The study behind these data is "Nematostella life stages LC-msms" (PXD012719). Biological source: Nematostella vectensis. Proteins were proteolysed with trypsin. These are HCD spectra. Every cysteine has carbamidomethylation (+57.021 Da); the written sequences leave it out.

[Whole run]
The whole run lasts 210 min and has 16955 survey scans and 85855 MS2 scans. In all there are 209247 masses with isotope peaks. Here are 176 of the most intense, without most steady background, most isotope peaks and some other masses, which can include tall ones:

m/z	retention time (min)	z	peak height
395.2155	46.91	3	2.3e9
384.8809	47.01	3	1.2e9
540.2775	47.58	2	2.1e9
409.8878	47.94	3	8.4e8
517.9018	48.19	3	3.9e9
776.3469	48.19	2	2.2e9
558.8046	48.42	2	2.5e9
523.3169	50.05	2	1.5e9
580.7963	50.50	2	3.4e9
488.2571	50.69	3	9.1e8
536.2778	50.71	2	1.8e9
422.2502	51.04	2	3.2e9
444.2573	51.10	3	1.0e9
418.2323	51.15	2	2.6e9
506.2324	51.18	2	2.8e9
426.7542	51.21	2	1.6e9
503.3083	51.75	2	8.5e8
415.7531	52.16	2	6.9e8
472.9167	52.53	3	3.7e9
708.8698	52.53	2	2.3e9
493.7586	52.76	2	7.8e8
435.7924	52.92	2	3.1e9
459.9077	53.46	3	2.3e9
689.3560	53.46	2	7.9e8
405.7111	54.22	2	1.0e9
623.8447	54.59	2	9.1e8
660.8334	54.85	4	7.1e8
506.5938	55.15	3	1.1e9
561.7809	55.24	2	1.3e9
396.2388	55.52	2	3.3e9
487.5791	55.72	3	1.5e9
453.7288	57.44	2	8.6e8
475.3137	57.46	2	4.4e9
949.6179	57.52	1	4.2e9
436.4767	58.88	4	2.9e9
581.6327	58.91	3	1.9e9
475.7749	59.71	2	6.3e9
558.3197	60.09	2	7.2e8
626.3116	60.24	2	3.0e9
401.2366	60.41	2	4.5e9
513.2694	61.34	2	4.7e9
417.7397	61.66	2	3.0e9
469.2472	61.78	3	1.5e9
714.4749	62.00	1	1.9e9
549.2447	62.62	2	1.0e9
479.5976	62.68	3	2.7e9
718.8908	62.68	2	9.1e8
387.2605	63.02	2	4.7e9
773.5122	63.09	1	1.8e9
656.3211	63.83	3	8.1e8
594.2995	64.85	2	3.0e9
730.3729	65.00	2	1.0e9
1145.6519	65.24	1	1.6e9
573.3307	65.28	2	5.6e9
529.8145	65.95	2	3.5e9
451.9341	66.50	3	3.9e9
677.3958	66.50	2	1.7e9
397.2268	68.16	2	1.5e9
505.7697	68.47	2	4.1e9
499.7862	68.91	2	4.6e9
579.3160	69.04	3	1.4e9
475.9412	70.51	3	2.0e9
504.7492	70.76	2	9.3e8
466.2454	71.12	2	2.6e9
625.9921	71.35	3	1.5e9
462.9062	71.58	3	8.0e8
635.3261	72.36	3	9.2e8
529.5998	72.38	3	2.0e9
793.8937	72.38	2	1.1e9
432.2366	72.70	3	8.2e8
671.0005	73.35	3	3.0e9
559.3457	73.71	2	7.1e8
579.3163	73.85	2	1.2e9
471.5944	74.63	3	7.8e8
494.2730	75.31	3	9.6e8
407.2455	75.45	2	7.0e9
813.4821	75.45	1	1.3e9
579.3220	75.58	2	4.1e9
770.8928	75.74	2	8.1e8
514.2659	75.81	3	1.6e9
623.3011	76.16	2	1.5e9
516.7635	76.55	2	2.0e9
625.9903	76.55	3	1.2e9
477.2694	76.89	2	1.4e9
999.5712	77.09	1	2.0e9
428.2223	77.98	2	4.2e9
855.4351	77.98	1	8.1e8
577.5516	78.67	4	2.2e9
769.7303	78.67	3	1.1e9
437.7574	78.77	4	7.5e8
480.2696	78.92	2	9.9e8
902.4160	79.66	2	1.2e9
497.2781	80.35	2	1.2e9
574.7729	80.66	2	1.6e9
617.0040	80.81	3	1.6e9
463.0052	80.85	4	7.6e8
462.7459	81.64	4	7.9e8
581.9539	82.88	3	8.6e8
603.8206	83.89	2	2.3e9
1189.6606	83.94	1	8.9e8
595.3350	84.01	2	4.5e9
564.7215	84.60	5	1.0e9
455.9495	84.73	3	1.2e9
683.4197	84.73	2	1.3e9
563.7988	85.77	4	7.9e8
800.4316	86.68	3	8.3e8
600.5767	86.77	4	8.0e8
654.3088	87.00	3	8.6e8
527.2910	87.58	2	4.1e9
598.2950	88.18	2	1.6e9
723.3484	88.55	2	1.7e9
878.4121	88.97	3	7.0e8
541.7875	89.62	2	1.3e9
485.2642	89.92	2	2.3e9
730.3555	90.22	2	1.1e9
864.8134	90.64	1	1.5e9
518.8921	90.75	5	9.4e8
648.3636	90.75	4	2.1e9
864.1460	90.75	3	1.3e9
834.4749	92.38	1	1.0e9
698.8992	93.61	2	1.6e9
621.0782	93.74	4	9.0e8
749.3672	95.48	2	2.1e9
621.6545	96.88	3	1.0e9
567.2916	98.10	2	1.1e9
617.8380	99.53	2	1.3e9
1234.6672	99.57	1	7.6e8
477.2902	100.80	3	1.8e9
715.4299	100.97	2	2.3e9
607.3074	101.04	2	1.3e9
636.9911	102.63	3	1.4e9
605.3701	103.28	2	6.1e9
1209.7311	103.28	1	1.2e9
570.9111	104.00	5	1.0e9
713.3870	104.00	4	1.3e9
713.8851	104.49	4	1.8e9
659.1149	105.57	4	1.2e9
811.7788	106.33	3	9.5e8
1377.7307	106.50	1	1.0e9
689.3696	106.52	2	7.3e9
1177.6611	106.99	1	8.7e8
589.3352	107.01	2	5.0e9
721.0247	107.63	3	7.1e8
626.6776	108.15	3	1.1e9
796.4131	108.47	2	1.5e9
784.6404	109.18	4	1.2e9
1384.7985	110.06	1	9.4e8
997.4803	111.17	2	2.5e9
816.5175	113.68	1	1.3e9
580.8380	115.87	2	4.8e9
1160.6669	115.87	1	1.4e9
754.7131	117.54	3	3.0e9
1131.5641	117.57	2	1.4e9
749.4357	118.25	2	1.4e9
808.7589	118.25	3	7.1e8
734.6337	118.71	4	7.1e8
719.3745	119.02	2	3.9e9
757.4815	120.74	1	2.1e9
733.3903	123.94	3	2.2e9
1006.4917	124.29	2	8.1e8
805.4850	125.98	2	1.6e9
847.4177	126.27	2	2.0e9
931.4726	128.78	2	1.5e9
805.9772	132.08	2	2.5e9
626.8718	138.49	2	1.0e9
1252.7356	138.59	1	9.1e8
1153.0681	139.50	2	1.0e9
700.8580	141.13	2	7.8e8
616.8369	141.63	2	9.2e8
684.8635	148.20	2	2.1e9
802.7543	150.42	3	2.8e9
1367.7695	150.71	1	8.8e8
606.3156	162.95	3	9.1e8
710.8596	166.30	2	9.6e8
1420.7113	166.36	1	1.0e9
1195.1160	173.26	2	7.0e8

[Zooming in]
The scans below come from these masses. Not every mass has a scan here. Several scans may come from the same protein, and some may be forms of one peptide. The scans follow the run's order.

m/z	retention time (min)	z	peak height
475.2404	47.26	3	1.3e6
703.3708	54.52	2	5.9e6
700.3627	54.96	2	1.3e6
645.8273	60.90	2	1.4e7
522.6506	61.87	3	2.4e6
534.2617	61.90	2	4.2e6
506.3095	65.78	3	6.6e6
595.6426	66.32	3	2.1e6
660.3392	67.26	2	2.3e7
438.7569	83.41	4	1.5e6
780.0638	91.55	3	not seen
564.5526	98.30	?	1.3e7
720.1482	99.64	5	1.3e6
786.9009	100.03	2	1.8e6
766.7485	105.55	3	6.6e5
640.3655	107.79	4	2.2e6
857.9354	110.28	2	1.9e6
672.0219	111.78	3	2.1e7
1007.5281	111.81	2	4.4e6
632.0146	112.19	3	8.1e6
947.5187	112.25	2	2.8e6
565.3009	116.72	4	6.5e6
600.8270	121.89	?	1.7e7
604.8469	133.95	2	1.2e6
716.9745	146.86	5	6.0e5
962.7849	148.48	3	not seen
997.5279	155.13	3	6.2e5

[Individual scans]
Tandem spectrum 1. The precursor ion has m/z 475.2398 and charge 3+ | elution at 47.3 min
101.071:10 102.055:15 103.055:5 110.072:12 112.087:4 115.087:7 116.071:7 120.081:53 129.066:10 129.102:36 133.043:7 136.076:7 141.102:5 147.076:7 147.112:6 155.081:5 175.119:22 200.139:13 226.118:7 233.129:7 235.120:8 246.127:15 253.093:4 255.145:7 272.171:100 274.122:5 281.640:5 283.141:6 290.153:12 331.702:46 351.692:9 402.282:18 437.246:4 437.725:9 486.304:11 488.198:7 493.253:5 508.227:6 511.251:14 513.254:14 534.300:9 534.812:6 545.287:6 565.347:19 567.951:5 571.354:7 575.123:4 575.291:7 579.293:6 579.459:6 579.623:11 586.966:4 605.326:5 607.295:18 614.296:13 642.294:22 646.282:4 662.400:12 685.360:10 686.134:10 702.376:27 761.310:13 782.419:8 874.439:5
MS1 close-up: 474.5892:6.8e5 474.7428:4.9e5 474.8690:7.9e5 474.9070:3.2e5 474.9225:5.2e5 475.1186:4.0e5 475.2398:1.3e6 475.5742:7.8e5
Leading candidate: NRQNEPGGAIDPR - 0.90
Fragment ions: 101.071 [imm Q] | 102.055 [imm E] | 112.087 [imm R-17] | 175.119 [y1] | 255.145 [y2-17] | 272.171 [y2] | 283.141 [PGGA internal] | 511.251 [PGGAID internal] | 513.254 [b4] | 614.296 [a5] | 642.294 [b5] | 685.360 [y7] | 782.419 [y8]
Probably co-isolated: CLKDEDPYVRK, 3+, precursor 474.91. Ions: 147.112 [y1] | 274.122 [b2] | 402.282 [y3] | 565.347 [y4] | 646.282 [b5] | 662.400 [y5] | 761.310 [b6]

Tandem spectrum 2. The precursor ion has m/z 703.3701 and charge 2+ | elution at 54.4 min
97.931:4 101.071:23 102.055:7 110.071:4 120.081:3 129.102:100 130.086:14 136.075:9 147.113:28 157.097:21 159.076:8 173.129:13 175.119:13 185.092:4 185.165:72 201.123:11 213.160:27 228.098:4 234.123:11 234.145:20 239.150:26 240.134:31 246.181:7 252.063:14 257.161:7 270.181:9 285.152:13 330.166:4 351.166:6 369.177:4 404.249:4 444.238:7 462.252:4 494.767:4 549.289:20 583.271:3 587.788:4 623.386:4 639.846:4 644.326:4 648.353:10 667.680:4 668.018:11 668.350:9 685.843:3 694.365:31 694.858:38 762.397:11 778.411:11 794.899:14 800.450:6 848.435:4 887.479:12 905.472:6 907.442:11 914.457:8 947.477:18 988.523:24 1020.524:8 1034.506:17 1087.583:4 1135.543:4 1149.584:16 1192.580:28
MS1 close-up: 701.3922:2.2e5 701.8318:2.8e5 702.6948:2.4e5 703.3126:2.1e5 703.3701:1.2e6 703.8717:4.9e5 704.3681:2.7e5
Leading candidate: QKELESTWSAVK - 0.98
Fragment ions: 101.071 [a1] | 102.055 [imm E] | 129.102 [y1-18] | 130.086 [y1-17] | 147.113 [y1] | 239.150 [b2-18] | 240.134 [b2-17] | 246.181 [y2] | 257.161 [b2] | 330.166 [LES internal] | 369.177 [b3-17] | 404.249 [y4] | 694.365 [p-18^2] | 694.858 [p-17^2] | 778.411 [y7] | 907.442 [y8] | 1020.524 [y9] | 1149.584 [y10]
Probably co-isolated: VLGTSGQNVSDISK, 2+, precursor 702.87. Ions: 213.160 [b2] | 234.145 [y2] | 270.181 [b3] | 462.252 [y4] | 549.289 [y5] | 648.353 [y6] | 762.397 [y7] | 947.477 [y9] | 1034.506 [y10] | 1192.580 [y12]

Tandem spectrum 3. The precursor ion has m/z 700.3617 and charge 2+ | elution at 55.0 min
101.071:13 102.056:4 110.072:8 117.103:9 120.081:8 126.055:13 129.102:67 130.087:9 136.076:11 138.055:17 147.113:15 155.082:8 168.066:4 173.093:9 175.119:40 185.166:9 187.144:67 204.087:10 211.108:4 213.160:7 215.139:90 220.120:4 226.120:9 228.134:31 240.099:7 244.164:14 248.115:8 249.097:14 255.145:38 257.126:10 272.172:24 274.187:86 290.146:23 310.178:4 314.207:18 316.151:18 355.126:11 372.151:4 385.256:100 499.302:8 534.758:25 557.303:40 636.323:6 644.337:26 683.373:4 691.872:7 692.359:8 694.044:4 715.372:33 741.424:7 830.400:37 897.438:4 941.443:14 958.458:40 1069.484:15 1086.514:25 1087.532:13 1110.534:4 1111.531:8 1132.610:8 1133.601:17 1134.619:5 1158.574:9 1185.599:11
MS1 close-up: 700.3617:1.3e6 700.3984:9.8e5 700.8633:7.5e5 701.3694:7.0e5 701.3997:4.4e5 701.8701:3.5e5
Leading candidate: TLVQQDASPADVR - 0.99
Fragment ions: 101.071 [imm Q] | 175.119 [y1] | 185.166 [LV-28 internal] | 187.144 [a2] | 213.160 [LV internal] | 215.139 [b2] | 228.134 [VQ internal] | 257.126 [QQ internal] | 274.187 [y2] | 314.207 [b3] | 372.151 [QQD internal] | 534.758 [y10-18^2] | 557.303 [y5] | 644.337 [y6] | 715.372 [y7] | 830.400 [y8] | 958.458 [y9] | 1069.484 [y10-17] | 1086.514 [y10]

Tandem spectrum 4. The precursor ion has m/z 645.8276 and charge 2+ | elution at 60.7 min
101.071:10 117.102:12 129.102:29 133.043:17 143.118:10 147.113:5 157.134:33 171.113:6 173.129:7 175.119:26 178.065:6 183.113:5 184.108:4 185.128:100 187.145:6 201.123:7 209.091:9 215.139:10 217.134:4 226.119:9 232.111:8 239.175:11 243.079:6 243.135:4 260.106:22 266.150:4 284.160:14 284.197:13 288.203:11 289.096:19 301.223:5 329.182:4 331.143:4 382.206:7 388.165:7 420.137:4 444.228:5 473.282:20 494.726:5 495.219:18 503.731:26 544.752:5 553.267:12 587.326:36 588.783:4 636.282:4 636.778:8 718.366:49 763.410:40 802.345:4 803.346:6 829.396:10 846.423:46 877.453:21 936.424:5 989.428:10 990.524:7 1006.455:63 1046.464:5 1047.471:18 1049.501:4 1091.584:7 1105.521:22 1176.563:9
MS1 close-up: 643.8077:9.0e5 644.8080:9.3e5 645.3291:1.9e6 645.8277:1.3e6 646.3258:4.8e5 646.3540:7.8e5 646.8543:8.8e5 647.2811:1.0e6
Leading candidate: IAVCQMNGQLR selected as M+1 - 0.90
Fragment ions: 101.071 [imm Q] | 133.043 [imm C(cam)] | 143.118 [AV-28 internal] | 157.134 [a2] | 171.113 [AV internal] | 175.119 [y1] | 185.128 [b2] | 232.111 [VC-28 internal] | 260.106 [VC internal] | 284.197 [b3] | 288.203 [y2] | 289.096 [CQ internal] | 331.143 [AVC internal] | 388.165 [VCQ internal] | 420.137 [CQM internal] | 444.228 [b4] | 473.282 [y4] | 495.219 [y8-17^2] | 503.731 [y8^2] | 544.752 [y9-17^2] | 553.267 [y9^2] | 587.326 [y5] | 588.783 [y10^2] | 718.366 [y6] | 829.396 [y7-17] | 846.423 [y7] | 989.428 [y8-17] | 1006.455 [y8] | 1105.521 [y9] | 1176.563 [y10]

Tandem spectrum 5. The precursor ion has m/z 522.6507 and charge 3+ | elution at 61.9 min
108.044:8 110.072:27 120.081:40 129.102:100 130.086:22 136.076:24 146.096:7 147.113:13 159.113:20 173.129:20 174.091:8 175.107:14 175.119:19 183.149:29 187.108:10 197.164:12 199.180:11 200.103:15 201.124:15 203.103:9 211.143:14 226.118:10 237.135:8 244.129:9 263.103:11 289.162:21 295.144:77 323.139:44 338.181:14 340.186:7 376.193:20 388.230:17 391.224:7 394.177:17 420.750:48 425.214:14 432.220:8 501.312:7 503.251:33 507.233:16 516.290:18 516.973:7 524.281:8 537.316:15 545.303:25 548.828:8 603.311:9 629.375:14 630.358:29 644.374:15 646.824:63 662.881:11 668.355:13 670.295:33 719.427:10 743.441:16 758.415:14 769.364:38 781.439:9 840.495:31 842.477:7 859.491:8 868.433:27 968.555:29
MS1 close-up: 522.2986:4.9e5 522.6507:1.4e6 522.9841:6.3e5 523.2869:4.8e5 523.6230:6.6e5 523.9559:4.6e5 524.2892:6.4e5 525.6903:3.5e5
Leading candidate: KILDKPIEIQVGGR - 0.90
Fragment ions: 175.119 [y1] | 289.162 [y3] | 388.230 [y4] | 516.290 [y5] | 516.973 [p-17^3] | 548.828 [y10^2] | 629.375 [y6] | 662.881 [y12^2] | 719.427 [y13^2] | 758.415 [y7] | 968.555 [y9]

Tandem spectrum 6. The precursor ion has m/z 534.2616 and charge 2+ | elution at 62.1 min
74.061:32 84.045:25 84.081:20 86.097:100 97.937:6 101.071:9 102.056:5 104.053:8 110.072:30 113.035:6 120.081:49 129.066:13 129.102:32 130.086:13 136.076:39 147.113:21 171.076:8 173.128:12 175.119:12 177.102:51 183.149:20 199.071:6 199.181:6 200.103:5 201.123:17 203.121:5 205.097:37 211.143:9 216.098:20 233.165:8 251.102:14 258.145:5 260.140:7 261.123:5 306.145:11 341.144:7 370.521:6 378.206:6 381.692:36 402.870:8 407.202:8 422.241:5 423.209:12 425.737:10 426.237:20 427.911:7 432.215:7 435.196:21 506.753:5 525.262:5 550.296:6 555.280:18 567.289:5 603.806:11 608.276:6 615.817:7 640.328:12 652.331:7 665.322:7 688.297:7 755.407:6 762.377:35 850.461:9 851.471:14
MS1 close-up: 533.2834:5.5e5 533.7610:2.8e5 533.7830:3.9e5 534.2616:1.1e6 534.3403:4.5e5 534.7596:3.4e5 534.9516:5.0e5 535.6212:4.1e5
Leading candidate: GFTPDQFQK - 0.99
Fragment ions: 74.061 [imm T] | 84.045 [imm Q-17] | 84.081 [imm K-17] | 101.071 [imm Q] | 120.081 [imm F] | 129.102 [y1-18] | 130.086 [y1-17] | 147.113 [y1] | 177.102 [a2] | 205.097 [b2] | 258.145 [y2-17] | 306.145 [b3] | 341.144 [PDQ internal] | 381.692 [y6^2] | 422.241 [y3] | 423.209 [y7-18^2] | 432.215 [y7^2] | 525.262 [p-18^2] | 550.296 [y4] | 665.322 [y5] | 762.377 [y6]

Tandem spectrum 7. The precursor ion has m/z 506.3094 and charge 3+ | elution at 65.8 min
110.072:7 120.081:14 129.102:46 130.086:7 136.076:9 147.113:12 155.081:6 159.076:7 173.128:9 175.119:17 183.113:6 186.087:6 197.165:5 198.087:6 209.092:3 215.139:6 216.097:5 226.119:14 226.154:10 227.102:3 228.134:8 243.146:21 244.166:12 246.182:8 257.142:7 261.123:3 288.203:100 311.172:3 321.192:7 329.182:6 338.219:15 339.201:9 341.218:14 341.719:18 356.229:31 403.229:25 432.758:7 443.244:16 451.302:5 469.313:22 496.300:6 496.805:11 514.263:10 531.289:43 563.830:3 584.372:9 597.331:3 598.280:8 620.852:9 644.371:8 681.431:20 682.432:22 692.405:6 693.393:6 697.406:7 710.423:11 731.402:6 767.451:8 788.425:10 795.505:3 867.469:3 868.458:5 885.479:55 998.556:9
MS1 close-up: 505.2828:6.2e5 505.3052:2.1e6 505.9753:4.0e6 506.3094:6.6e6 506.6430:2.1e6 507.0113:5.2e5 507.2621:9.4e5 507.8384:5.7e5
Leading candidate: unassigned

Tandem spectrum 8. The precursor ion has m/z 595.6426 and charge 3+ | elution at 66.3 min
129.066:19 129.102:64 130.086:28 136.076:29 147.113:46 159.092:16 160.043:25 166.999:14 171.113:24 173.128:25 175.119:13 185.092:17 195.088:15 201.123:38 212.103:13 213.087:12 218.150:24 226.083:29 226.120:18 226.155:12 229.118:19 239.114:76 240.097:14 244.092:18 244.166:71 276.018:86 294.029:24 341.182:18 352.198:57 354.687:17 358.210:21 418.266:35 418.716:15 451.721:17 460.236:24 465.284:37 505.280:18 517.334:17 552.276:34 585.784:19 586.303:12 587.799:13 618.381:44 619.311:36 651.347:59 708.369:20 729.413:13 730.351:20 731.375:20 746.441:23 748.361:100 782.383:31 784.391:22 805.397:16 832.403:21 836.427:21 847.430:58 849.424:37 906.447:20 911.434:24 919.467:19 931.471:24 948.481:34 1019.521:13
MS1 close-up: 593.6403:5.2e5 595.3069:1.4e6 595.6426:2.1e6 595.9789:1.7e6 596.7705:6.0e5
Leading candidate: TAIHEVMEQQTVSIAK - 0.99
Fragment ions: 129.102 [y1-18] | 130.086 [y1-17] | 147.113 [y1] | 201.123 [y2-17] | 218.150 [y2] | 418.266 [y4] | 517.334 [y5] | 552.276 [b5] | 618.381 [y6] | 651.347 [b6] | 729.413 [y7-17] | 746.441 [y7] | 782.383 [b7] | 784.391 [b14^2] | 911.434 [b8]

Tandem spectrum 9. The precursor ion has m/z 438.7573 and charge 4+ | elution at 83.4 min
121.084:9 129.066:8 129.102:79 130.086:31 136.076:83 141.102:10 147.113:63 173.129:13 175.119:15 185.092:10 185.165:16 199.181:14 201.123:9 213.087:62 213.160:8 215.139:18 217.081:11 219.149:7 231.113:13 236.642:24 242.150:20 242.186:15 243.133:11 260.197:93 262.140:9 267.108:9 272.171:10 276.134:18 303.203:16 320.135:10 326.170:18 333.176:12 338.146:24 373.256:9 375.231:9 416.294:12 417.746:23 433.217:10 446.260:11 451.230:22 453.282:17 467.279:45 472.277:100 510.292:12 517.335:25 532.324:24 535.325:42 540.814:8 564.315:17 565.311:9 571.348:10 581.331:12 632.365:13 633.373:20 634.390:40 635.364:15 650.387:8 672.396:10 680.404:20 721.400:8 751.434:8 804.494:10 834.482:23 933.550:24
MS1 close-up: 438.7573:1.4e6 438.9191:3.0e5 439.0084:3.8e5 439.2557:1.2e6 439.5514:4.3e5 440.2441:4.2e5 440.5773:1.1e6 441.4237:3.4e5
Leading candidate: IKGHEIVGVFTVPDIK - 0.99
Fragment ions: 129.102 [y1-18] | 130.086 [y1-17] | 141.102 [b3-18^2] | 147.113 [y1] | 236.642 [y4^2] | 242.186 [b2] | 260.197 [y2] | 326.170 [PDI internal] | 417.746 [b8^2] | 467.279 [b9^2] | 472.277 [y4] | 540.814 [b10^2] | 565.311 [b5] | 571.348 [y5] | 672.396 [y6] | 834.482 [b8] | 933.550 [b9]

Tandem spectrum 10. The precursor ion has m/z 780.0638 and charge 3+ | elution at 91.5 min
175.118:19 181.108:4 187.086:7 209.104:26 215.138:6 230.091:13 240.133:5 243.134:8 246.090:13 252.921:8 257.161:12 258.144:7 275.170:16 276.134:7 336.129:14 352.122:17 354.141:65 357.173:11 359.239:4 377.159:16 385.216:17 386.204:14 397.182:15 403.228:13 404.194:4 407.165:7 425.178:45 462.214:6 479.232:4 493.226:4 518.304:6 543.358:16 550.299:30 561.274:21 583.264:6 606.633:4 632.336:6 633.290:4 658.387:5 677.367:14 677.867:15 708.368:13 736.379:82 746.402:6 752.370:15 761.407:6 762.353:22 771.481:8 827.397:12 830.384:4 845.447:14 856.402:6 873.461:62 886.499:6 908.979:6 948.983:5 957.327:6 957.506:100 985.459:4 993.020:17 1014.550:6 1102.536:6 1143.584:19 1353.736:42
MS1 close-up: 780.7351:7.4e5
Leading candidate: TDHAPAPGTHPIEQDLDAILAR - 0.99
Fragment ions: 175.118 [y1] | 181.108 [HA-28 internal] | 209.104 [HA internal] | 215.138 [IE-28 internal] | 240.133 [APA internal] | 243.134 [IE internal] | 336.129 [b3-18] | 354.141 [b3] | 357.173 [QDL internal] | 359.239 [y3] | 397.182 [a4] | 407.165 [b4-18] | 425.178 [b4] | 493.226 [b10^2] | 543.358 [y5] | 561.274 [PAPGTH internal] | 658.387 [y6] | 677.367 [y12^2] | 677.867 [y12^2+i] | 771.481 [y7] | 830.384 [b9-18] | 873.461 [y16^2] | 886.499 [y8] | 908.979 [y17^2] | 948.983 [y18-17^2] | 957.506 [y18^2] | 985.459 [b10] | 993.020 [y19^2] | 1014.550 [y9] | 1143.584 [y10] | 1353.736 [y12]

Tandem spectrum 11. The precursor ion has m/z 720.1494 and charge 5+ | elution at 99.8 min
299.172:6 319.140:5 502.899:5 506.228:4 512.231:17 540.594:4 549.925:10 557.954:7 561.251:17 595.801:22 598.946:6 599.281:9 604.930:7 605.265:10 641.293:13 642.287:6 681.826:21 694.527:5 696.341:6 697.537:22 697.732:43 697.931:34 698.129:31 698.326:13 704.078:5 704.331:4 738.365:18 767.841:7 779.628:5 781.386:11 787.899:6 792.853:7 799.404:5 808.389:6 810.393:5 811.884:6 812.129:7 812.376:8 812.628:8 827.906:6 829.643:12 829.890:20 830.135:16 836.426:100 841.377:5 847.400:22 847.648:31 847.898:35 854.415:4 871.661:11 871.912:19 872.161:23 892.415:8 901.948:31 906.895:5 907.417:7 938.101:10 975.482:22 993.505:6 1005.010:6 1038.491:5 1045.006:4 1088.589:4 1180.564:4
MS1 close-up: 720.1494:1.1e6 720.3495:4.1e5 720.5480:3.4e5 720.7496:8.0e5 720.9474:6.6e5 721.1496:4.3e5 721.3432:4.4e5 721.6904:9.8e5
Leading candidate: LPAAMSTLHDMSPGTHFMPVIGDTSMNPTEVRR - 0.90
Fragment ions: 549.925 [b16^3] | 557.954 [y15^3] | 595.801 [y10^2] | 598.946 [b17^3] | 599.281 [b17^3+i] | 681.826 [y12^2] | 696.341 [y18^3] | 738.365 [y13^2] | 781.386 [y21^3] | 787.899 [y14^2] | 810.393 [y22^3] | 827.906 [y15-17^2] | 836.426 [y15^2] | 892.415 [y24^3] | 901.948 [y16^2] | 938.101 [y25^3] | 975.482 [y17^2] | 1038.491 [y28^3]

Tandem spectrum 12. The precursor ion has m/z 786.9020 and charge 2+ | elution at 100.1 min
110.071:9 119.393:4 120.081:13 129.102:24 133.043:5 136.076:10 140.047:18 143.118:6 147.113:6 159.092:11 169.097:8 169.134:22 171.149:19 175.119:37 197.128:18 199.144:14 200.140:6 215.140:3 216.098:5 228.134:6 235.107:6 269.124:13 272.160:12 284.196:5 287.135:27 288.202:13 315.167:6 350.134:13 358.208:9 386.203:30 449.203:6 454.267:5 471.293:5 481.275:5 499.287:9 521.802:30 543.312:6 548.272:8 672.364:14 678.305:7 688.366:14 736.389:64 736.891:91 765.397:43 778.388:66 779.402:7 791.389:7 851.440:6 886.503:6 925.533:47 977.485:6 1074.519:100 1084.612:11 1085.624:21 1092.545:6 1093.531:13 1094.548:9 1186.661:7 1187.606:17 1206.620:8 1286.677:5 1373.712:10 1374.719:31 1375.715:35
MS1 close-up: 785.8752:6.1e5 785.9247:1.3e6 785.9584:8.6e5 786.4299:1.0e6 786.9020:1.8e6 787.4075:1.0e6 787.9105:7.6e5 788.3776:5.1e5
Leading candidate: ASQVLPWLSSAEER - 0.99
Fragment ions: 159.092 [imm W] | 175.119 [y1] | 269.124 [b3-18] | 287.135 [b3] | 315.167 [SQV internal] | 358.208 [a4] | 386.203 [b4] | 471.293 [a5] | 481.275 [b5-18] | 499.287 [b5] | 678.305 [y6] | 765.397 [b7-17] | 778.388 [p-17^2] | 791.389 [y7] | 1074.519 [y9] | 1187.606 [y10] | 1286.677 [y11]

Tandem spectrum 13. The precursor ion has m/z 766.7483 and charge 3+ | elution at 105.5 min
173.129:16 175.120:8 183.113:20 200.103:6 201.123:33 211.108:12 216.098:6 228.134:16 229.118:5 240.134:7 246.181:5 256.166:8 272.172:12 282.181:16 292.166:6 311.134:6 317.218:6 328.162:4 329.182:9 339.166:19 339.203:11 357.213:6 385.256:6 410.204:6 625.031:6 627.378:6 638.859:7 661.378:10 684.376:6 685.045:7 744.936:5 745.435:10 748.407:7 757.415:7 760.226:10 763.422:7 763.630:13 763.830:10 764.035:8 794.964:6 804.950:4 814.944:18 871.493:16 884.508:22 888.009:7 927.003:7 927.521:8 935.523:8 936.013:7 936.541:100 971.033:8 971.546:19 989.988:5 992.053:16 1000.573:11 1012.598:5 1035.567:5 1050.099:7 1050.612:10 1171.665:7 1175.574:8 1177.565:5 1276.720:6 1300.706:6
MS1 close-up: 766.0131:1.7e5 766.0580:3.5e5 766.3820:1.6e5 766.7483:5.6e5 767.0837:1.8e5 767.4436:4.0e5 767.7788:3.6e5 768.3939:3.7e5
Leading candidate: EVQAQLSQLESISEKEIIPR selected as M+1 - 0.98
Fragment ions: 175.120 [y1] | 201.123 [a2] | 211.108 [b2-18] | 229.118 [b2] | 272.172 [y2] | 328.162 [QAQ internal] | 329.182 [a3] | 339.166 [b3-18] | 385.256 [y3] | 410.204 [b4-18] | 627.378 [y5] | 814.944 [y14^2] | 871.493 [y15^2] | 884.508 [y7] | 927.003 [y16-17^2] | 935.523 [y16^2] | 971.033 [y17^2] | 971.546 [y8] | 1171.665 [y10] | 1300.706 [y11]

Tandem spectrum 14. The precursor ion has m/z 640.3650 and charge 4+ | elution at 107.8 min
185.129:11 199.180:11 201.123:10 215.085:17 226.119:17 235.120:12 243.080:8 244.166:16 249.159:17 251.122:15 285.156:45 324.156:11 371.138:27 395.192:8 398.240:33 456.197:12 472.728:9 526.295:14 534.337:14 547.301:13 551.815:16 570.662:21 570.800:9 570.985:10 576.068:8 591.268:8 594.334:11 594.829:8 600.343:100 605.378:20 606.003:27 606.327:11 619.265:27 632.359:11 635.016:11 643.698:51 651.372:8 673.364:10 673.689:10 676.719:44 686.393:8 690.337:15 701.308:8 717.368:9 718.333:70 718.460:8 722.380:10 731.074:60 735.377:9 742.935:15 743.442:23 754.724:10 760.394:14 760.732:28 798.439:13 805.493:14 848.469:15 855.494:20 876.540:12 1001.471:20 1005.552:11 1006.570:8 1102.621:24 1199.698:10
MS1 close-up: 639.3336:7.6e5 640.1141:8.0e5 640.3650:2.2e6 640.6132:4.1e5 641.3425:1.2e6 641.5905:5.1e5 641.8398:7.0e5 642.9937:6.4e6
Leading candidate: STIPHQALPQLALAGSKDVEQLLK selected as M+1 - 0.60
Fragment ions: 324.156 [b6-17^2] | 570.662 [y16^3] | 594.334 [y11^2] | 686.393 [y13^2] | 717.368 [b7-18] | 735.377 [b7] | 742.935 [y14^2] | 743.442 [y14^2+i] | 848.469 [b8] | 855.494 [y16^2]

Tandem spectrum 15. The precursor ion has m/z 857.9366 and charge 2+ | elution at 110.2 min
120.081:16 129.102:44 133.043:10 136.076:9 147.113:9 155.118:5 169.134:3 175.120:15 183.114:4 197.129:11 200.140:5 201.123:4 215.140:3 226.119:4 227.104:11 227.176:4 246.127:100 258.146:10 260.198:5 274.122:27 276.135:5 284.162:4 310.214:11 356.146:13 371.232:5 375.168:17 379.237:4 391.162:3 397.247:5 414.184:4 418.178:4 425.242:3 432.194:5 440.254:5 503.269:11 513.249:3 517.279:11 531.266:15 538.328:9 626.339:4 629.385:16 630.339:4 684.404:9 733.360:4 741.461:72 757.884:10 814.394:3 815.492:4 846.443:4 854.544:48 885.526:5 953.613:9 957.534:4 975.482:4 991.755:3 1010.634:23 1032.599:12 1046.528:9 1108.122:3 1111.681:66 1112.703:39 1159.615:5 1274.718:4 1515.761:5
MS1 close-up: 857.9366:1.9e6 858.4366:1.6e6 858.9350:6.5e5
Leading candidate: ISPEELAELSEPSWK - 0.90
Fragment ions: 129.102 [y1-18] | 147.113 [y1] | 183.114 [b2-18] | 201.123 [b2] | 517.279 [y4] | 733.360 [y6] | 757.884 [y13^2] | 846.443 [y7] | 975.482 [y8] | 1046.528 [y9] | 1159.615 [y10]

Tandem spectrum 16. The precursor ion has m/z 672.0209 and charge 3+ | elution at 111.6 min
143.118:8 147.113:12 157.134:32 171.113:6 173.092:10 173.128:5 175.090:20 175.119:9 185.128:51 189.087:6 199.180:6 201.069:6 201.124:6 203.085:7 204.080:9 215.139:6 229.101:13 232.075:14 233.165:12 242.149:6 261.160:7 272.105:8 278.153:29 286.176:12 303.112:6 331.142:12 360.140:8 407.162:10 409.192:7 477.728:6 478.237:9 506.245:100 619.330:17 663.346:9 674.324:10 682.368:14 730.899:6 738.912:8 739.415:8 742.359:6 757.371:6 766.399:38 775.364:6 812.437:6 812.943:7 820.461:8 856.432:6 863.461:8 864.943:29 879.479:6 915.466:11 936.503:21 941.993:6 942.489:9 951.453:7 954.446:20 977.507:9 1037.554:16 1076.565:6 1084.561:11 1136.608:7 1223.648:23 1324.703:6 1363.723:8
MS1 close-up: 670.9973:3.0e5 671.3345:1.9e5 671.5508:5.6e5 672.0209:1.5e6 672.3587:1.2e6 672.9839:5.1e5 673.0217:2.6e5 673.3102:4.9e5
Leading candidate: LATPGDHVSVTGIFLPMMK - 0.99
Fragment ions: 143.118 [GI-28 internal] | 147.113 [y1] | 157.134 [a2] | 171.113 [GI internal] | 173.092 [AT internal] | 173.128 [VT-28 internal] | 185.128 [b2] | 201.124 [VT internal] | 229.101 [PM internal] | 233.165 [IF-28 internal] | 261.160 [IF internal] | 278.153 [y2] | 286.176 [b3] | 360.140 [PMM internal] | 409.192 [y3] | 506.245 [y4] | 619.330 [y5] | 674.324 [b7-18] | 766.399 [y6] | 856.432 [y16-17^2] | 864.943 [y16^2] | 879.479 [y7] | 915.466 [y17^2] | 936.503 [y8] | 977.507 [b10] | 1037.554 [y9] | 1223.648 [y11]

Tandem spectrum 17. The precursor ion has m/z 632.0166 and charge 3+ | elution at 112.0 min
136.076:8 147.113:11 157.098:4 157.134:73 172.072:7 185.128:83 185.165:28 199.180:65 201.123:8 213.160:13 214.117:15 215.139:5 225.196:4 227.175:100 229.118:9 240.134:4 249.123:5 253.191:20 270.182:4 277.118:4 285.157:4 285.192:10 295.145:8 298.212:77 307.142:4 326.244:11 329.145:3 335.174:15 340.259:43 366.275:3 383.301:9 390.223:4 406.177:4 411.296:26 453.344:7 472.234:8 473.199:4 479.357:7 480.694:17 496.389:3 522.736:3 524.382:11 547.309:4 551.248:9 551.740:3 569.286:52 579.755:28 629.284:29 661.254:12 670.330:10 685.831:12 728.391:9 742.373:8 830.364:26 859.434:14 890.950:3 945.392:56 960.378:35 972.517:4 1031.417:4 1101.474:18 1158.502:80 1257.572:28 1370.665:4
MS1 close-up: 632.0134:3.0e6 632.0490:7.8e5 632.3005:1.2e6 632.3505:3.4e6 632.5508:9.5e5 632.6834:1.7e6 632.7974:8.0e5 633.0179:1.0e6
Leading candidate: ALLLLLVGGVDCTPHGMK - 0.99
Fragment ions: 147.113 [y1] | 157.098 [VG internal] | 157.134 [a2] | 185.128 [b2] | 185.165 [LV-28 internal] | 199.180 [LL-28 internal] | 213.160 [LV internal] | 214.117 [VGG internal] | 227.175 [LL internal] | 270.182 [LVG internal] | 298.212 [b3] | 326.244 [LLV internal] | 329.145 [GGVD internal] | 335.174 [y3] | 340.259 [LLL internal] | 383.301 [a4] | 411.296 [b4] | 453.344 [LLLL internal] | 472.234 [y4] | 473.199 [y8^2] | 496.389 [a5] | 522.736 [y9^2] | 524.382 [b5] | 551.248 [y10^2] | 569.286 [y5] | 579.755 [y11^2] | 629.284 [y12^2] | 670.330 [y6] | 685.831 [y13^2] | 742.373 [y14^2] | 830.364 [y7] | 945.392 [y8] | 1101.474 [y10] | 1158.502 [y11] | 1257.572 [y12] | 1370.665 [y13]

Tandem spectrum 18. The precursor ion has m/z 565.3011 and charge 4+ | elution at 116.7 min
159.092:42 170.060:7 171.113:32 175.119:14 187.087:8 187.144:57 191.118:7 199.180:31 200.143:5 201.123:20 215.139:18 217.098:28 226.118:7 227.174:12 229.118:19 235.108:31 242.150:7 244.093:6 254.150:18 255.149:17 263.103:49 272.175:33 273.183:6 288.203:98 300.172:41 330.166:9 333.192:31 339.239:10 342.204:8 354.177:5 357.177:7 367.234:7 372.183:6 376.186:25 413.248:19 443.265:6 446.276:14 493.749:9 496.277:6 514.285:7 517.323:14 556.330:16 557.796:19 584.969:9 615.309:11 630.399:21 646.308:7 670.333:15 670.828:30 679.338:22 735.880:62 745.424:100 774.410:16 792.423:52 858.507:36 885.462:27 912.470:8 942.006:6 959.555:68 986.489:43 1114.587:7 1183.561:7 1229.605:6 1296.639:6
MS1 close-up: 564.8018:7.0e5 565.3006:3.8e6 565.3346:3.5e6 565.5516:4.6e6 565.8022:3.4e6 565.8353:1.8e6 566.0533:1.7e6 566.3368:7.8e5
Leading candidate: FDLLWLIQDKPDKENDLR - 0.99
Fragment ions: 159.092 [imm W] | 175.119 [y1] | 199.180 [LL-28 internal] | 201.123 [DL-28 internal] | 227.174 [LL internal] | 229.118 [DL internal] | 235.108 [a2] | 242.150 [IQ internal] | 244.093 [QD internal] | 263.103 [b2] | 272.175 [LW-28 internal] | 288.203 [y2] | 300.172 [LW internal] | 342.204 [DLL internal] | 357.177 [IQD internal] | 376.186 [b3] | 493.749 [y8^2] | 557.796 [y9^2] | 615.309 [y10^2] | 670.333 [y11-18^2] | 670.828 [y11-17^2] | 679.338 [y11^2] | 735.880 [y12^2] | 774.410 [y6] | 792.423 [y13^2] | 885.462 [y14^2] | 942.006 [y15^2] | 986.489 [y8] | 1114.587 [y9] | 1229.605 [y10]
Probably co-isolated: GITIDIALWK, 2+, precursor 565.34. Ions: 171.113 [b2] | 333.192 [y2] | 446.276 [y3] | 630.399 [y5] | 745.424 [y6] | 858.507 [y7] | 959.555 [y8]

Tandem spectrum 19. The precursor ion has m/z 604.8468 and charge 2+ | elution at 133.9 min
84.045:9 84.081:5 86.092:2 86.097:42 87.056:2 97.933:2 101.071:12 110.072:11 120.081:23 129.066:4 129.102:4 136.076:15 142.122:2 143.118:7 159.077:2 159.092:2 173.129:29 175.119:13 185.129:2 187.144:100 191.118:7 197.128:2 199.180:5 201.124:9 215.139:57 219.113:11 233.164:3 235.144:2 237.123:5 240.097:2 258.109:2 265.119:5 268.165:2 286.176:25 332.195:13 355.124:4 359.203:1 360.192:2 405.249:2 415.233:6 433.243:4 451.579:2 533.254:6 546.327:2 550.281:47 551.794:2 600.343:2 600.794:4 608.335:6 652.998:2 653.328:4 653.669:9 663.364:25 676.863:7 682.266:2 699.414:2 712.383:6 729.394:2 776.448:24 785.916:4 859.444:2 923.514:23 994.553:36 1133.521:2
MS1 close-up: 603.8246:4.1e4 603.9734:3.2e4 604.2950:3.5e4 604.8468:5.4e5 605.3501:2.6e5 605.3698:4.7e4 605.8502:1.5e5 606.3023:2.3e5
Leading candidate: TLAFLIPMFR - 0.99
Fragment ions: 86.097 [imm L/I] | 120.081 [imm F] | 175.119 [y1] | 185.129 [LA internal] | 187.144 [a2] | 191.118 [AF-28 internal] | 197.128 [b2-18] | 215.139 [b2] | 219.113 [AF internal] | 268.165 [b3-18] | 286.176 [b3] | 332.195 [LAF internal] | 405.249 [a4] | 415.233 [b4-18] | 433.243 [b4] | 533.254 [y4-17] | 546.327 [b5] | 550.281 [y4] | 663.364 [y5] | 776.448 [y6] | 923.514 [y7] | 994.553 [y8]

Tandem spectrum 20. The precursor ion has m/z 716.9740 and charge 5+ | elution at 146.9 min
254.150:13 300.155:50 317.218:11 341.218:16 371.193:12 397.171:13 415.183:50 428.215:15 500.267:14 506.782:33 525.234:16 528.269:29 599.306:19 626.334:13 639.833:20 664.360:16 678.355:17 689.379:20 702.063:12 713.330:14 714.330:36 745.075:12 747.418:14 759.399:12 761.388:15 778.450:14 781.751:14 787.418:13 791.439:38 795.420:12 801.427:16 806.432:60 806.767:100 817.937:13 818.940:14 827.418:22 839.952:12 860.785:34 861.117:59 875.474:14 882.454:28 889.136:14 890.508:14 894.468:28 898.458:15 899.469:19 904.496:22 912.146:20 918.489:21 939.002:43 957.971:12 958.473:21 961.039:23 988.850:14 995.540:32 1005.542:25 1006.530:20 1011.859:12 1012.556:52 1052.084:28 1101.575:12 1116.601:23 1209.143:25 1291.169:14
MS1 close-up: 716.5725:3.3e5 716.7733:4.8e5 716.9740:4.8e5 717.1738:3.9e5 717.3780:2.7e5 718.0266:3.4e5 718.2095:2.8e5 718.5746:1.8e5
Leading candidate: ADLDLADLATYGQELLLEIKDHEPHYQGIVAK selected as M+2 - 0.98
Fragment ions: 300.155 [b3] | 317.218 [y3] | 341.218 [GIVA internal] | 371.193 [QEL internal] | 397.171 [b4-18] | 415.183 [b4] | 428.215 [GQEL internal] | 500.267 [a5] | 506.782 [y9^2] | 528.269 [b5] | 599.306 [b6] | 626.334 [y16^3] | 639.833 [y11^2] | 714.330 [b7] | 761.388 [y13^2] | 778.450 [y7] | 787.418 [y20^3] | 806.432 [y21^3] | 806.767 [y21^3+i] | 817.937 [y14^2] | 827.418 [b8] | 860.785 [y22^3] | 861.117 [y22^3+i] | 882.454 [y15^2] | 894.468 [y23^3] | 898.458 [b9] | 899.469 [b9+i] | 939.002 [y16^2] | 995.540 [y17^2] | 1012.556 [y9] | 1052.084 [y18^2] | 1116.601 [y19^2] | 1209.143 [y21^2]

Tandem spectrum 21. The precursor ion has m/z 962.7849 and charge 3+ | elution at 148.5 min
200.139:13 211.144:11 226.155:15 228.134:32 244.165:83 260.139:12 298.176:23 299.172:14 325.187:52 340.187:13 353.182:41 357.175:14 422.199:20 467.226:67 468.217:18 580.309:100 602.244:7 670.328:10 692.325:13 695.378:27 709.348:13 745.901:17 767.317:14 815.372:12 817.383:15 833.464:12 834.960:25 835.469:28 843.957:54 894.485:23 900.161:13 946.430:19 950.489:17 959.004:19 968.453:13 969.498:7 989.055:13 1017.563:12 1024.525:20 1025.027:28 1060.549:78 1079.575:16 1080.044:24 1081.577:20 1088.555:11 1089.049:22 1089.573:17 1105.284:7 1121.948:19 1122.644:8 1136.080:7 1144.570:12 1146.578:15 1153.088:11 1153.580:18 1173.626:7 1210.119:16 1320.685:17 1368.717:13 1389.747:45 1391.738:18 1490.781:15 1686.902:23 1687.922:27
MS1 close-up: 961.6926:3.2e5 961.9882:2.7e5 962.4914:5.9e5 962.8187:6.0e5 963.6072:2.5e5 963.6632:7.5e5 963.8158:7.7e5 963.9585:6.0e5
Leading candidate: ACGAELNVMPFCSQFIPMNVIDFPK selected as M+1 - 0.60 / ACGAELNVMPFCSQ(deam)FIPMNVIDFPK - 0.10
The extra dalton could be deamidation or an isotope peak.
Fragment ions (top candidate): 226.155 [y2-18] | 244.165 [y2] | 815.372 [b8] | 946.430 [b9] | 1060.549 [y9] | 1173.626 [y10] | 1320.685 [y11]

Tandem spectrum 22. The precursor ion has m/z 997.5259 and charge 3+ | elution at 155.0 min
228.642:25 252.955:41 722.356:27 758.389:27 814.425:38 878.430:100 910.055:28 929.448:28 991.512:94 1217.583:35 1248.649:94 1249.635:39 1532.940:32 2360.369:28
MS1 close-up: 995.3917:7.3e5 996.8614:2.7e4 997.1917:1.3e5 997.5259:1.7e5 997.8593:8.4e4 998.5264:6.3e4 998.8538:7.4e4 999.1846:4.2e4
Leading candidate: LKEGTGIDWATAEALALGSLLYQGFHAR selected as M+2 - 0.60
Fragment ions: 722.356 [b14^2] | 814.425 [b8] | 878.430 [y7] | 991.512 [y8] | 1248.649 [y11]

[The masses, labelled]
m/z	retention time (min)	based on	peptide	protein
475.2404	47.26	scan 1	NRQNEPGGAIDPR	MCM7
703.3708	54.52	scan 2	QKELESTWSAVK	Calponin-homology (CH) domain-containing protein (A7SF38)
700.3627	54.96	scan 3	TLVQQDASPADVR	Calponin-homology (CH) domain-containing protein (A7SF38)
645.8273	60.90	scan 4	IAVCQMNGQLR selected as M+1	Kazal-like domain-containing protein (A7S1Y8)
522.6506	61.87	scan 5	KILDKPIEIQVGGR	Probable ATP-dependent RNA helicase DDX46 (A7S034)
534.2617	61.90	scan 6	GFTPDQFQK	MCM7
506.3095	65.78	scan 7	unassigned	-
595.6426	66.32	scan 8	TAIHEVMEQQTVSIAK	MCM7
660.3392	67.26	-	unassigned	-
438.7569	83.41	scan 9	IKGHEIVGVFTVPDIK	10-formyltetrahydrofolate dehydrogenase (A7RQR3)
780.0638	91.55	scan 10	TDHAPAPGTHPIEQDLDAILAR	Calponin-homology (CH) domain-containing protein (A7SF38)
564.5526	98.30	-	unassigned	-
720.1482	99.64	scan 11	LPAAMSTLHDMSPGTHFMPVIGDTSMNPTEVRR	Transketolase-like pyrimidine-binding domain-containing protein (A7RZQ9)
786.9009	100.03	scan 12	ASQVLPWLSSAEER	Calponin-homology (CH) domain-containing protein (A7SF38)
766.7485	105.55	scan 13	EVQAQLSQLESISEKEIIPR selected as M+1	Calponin-homology (CH) domain-containing protein (A7SF38)
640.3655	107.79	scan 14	STIPHQALPQLALAGSKDVEQLLK selected as M+1 (uncertain)	Calponin-homology (CH) domain-containing protein (A7SF38), if the peptide is right
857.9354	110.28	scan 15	ISPEELAELSEPSWK	Calponin-homology (CH) domain-containing protein (A7SF38)
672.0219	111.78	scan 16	LATPGDHVSVTGIFLPMMK	MCM7
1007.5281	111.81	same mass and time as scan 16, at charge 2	LATPGDHVSVTGIFLPMMK	MCM7
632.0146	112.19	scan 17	ALLLLLVGGVDCTPHGMK	MCM7
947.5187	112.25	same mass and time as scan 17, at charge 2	ALLLLLVGGVDCTPHGMK	MCM7
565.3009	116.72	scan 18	FDLLWLIQDKPDKENDLR	MCM7
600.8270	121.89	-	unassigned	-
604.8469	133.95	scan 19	TLAFLIPMFR	Probable ATP-dependent RNA helicase DDX46 (A7S034)
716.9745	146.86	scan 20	ADLDLADLATYGQELLLEIKDHEPHYQGIVAK selected as M+2	Calponin-homology (CH) domain-containing protein (A7SF38)
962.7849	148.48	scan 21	ACGAELNVMPFCSQFIPMNVIDFPK selected as M+1 (uncertain)	10-formyltetrahydrofolate dehydrogenase (A7RQR3), if the peptide is right
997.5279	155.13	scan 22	LKEGTGIDWATAEALALGSLLYQGFHAR selected as M+2 (uncertain)	Transketolase-like pyrimidine-binding domain-containing protein (A7RZQ9), if the peptide is right

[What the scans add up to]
- Scans 1, 6, 8, 16, 17 and 18: 6 peptides of DNA replication licensing factor MCM7 (MCM7, A7SEF9). These scans cover residues 110-122, 263-281, 353-370, 456-471, 515-532 and 687-695 of its 719 residues.
- Scans 2, 3, 10, 12, 13, 15 and 20: 7 peptides of Calponin-homology (CH) domain-containing protein (NEMVEDRAFT_v1g211305, A7SF38). These scans cover residues 754-785, 1346-1365, 1585-1597, 1820-1833, 2189-2210, 2332-2343 and 2610-2624 of its 3031 residues. Scan 14 may belong here too.
- Scans 5 and 19: 2 peptides of Probable ATP-dependent RNA helicase DDX46 (NEMVEDRAFT_v1g164776, A7S034). These scans cover residues 188-197 and 338-351 of its 794 residues.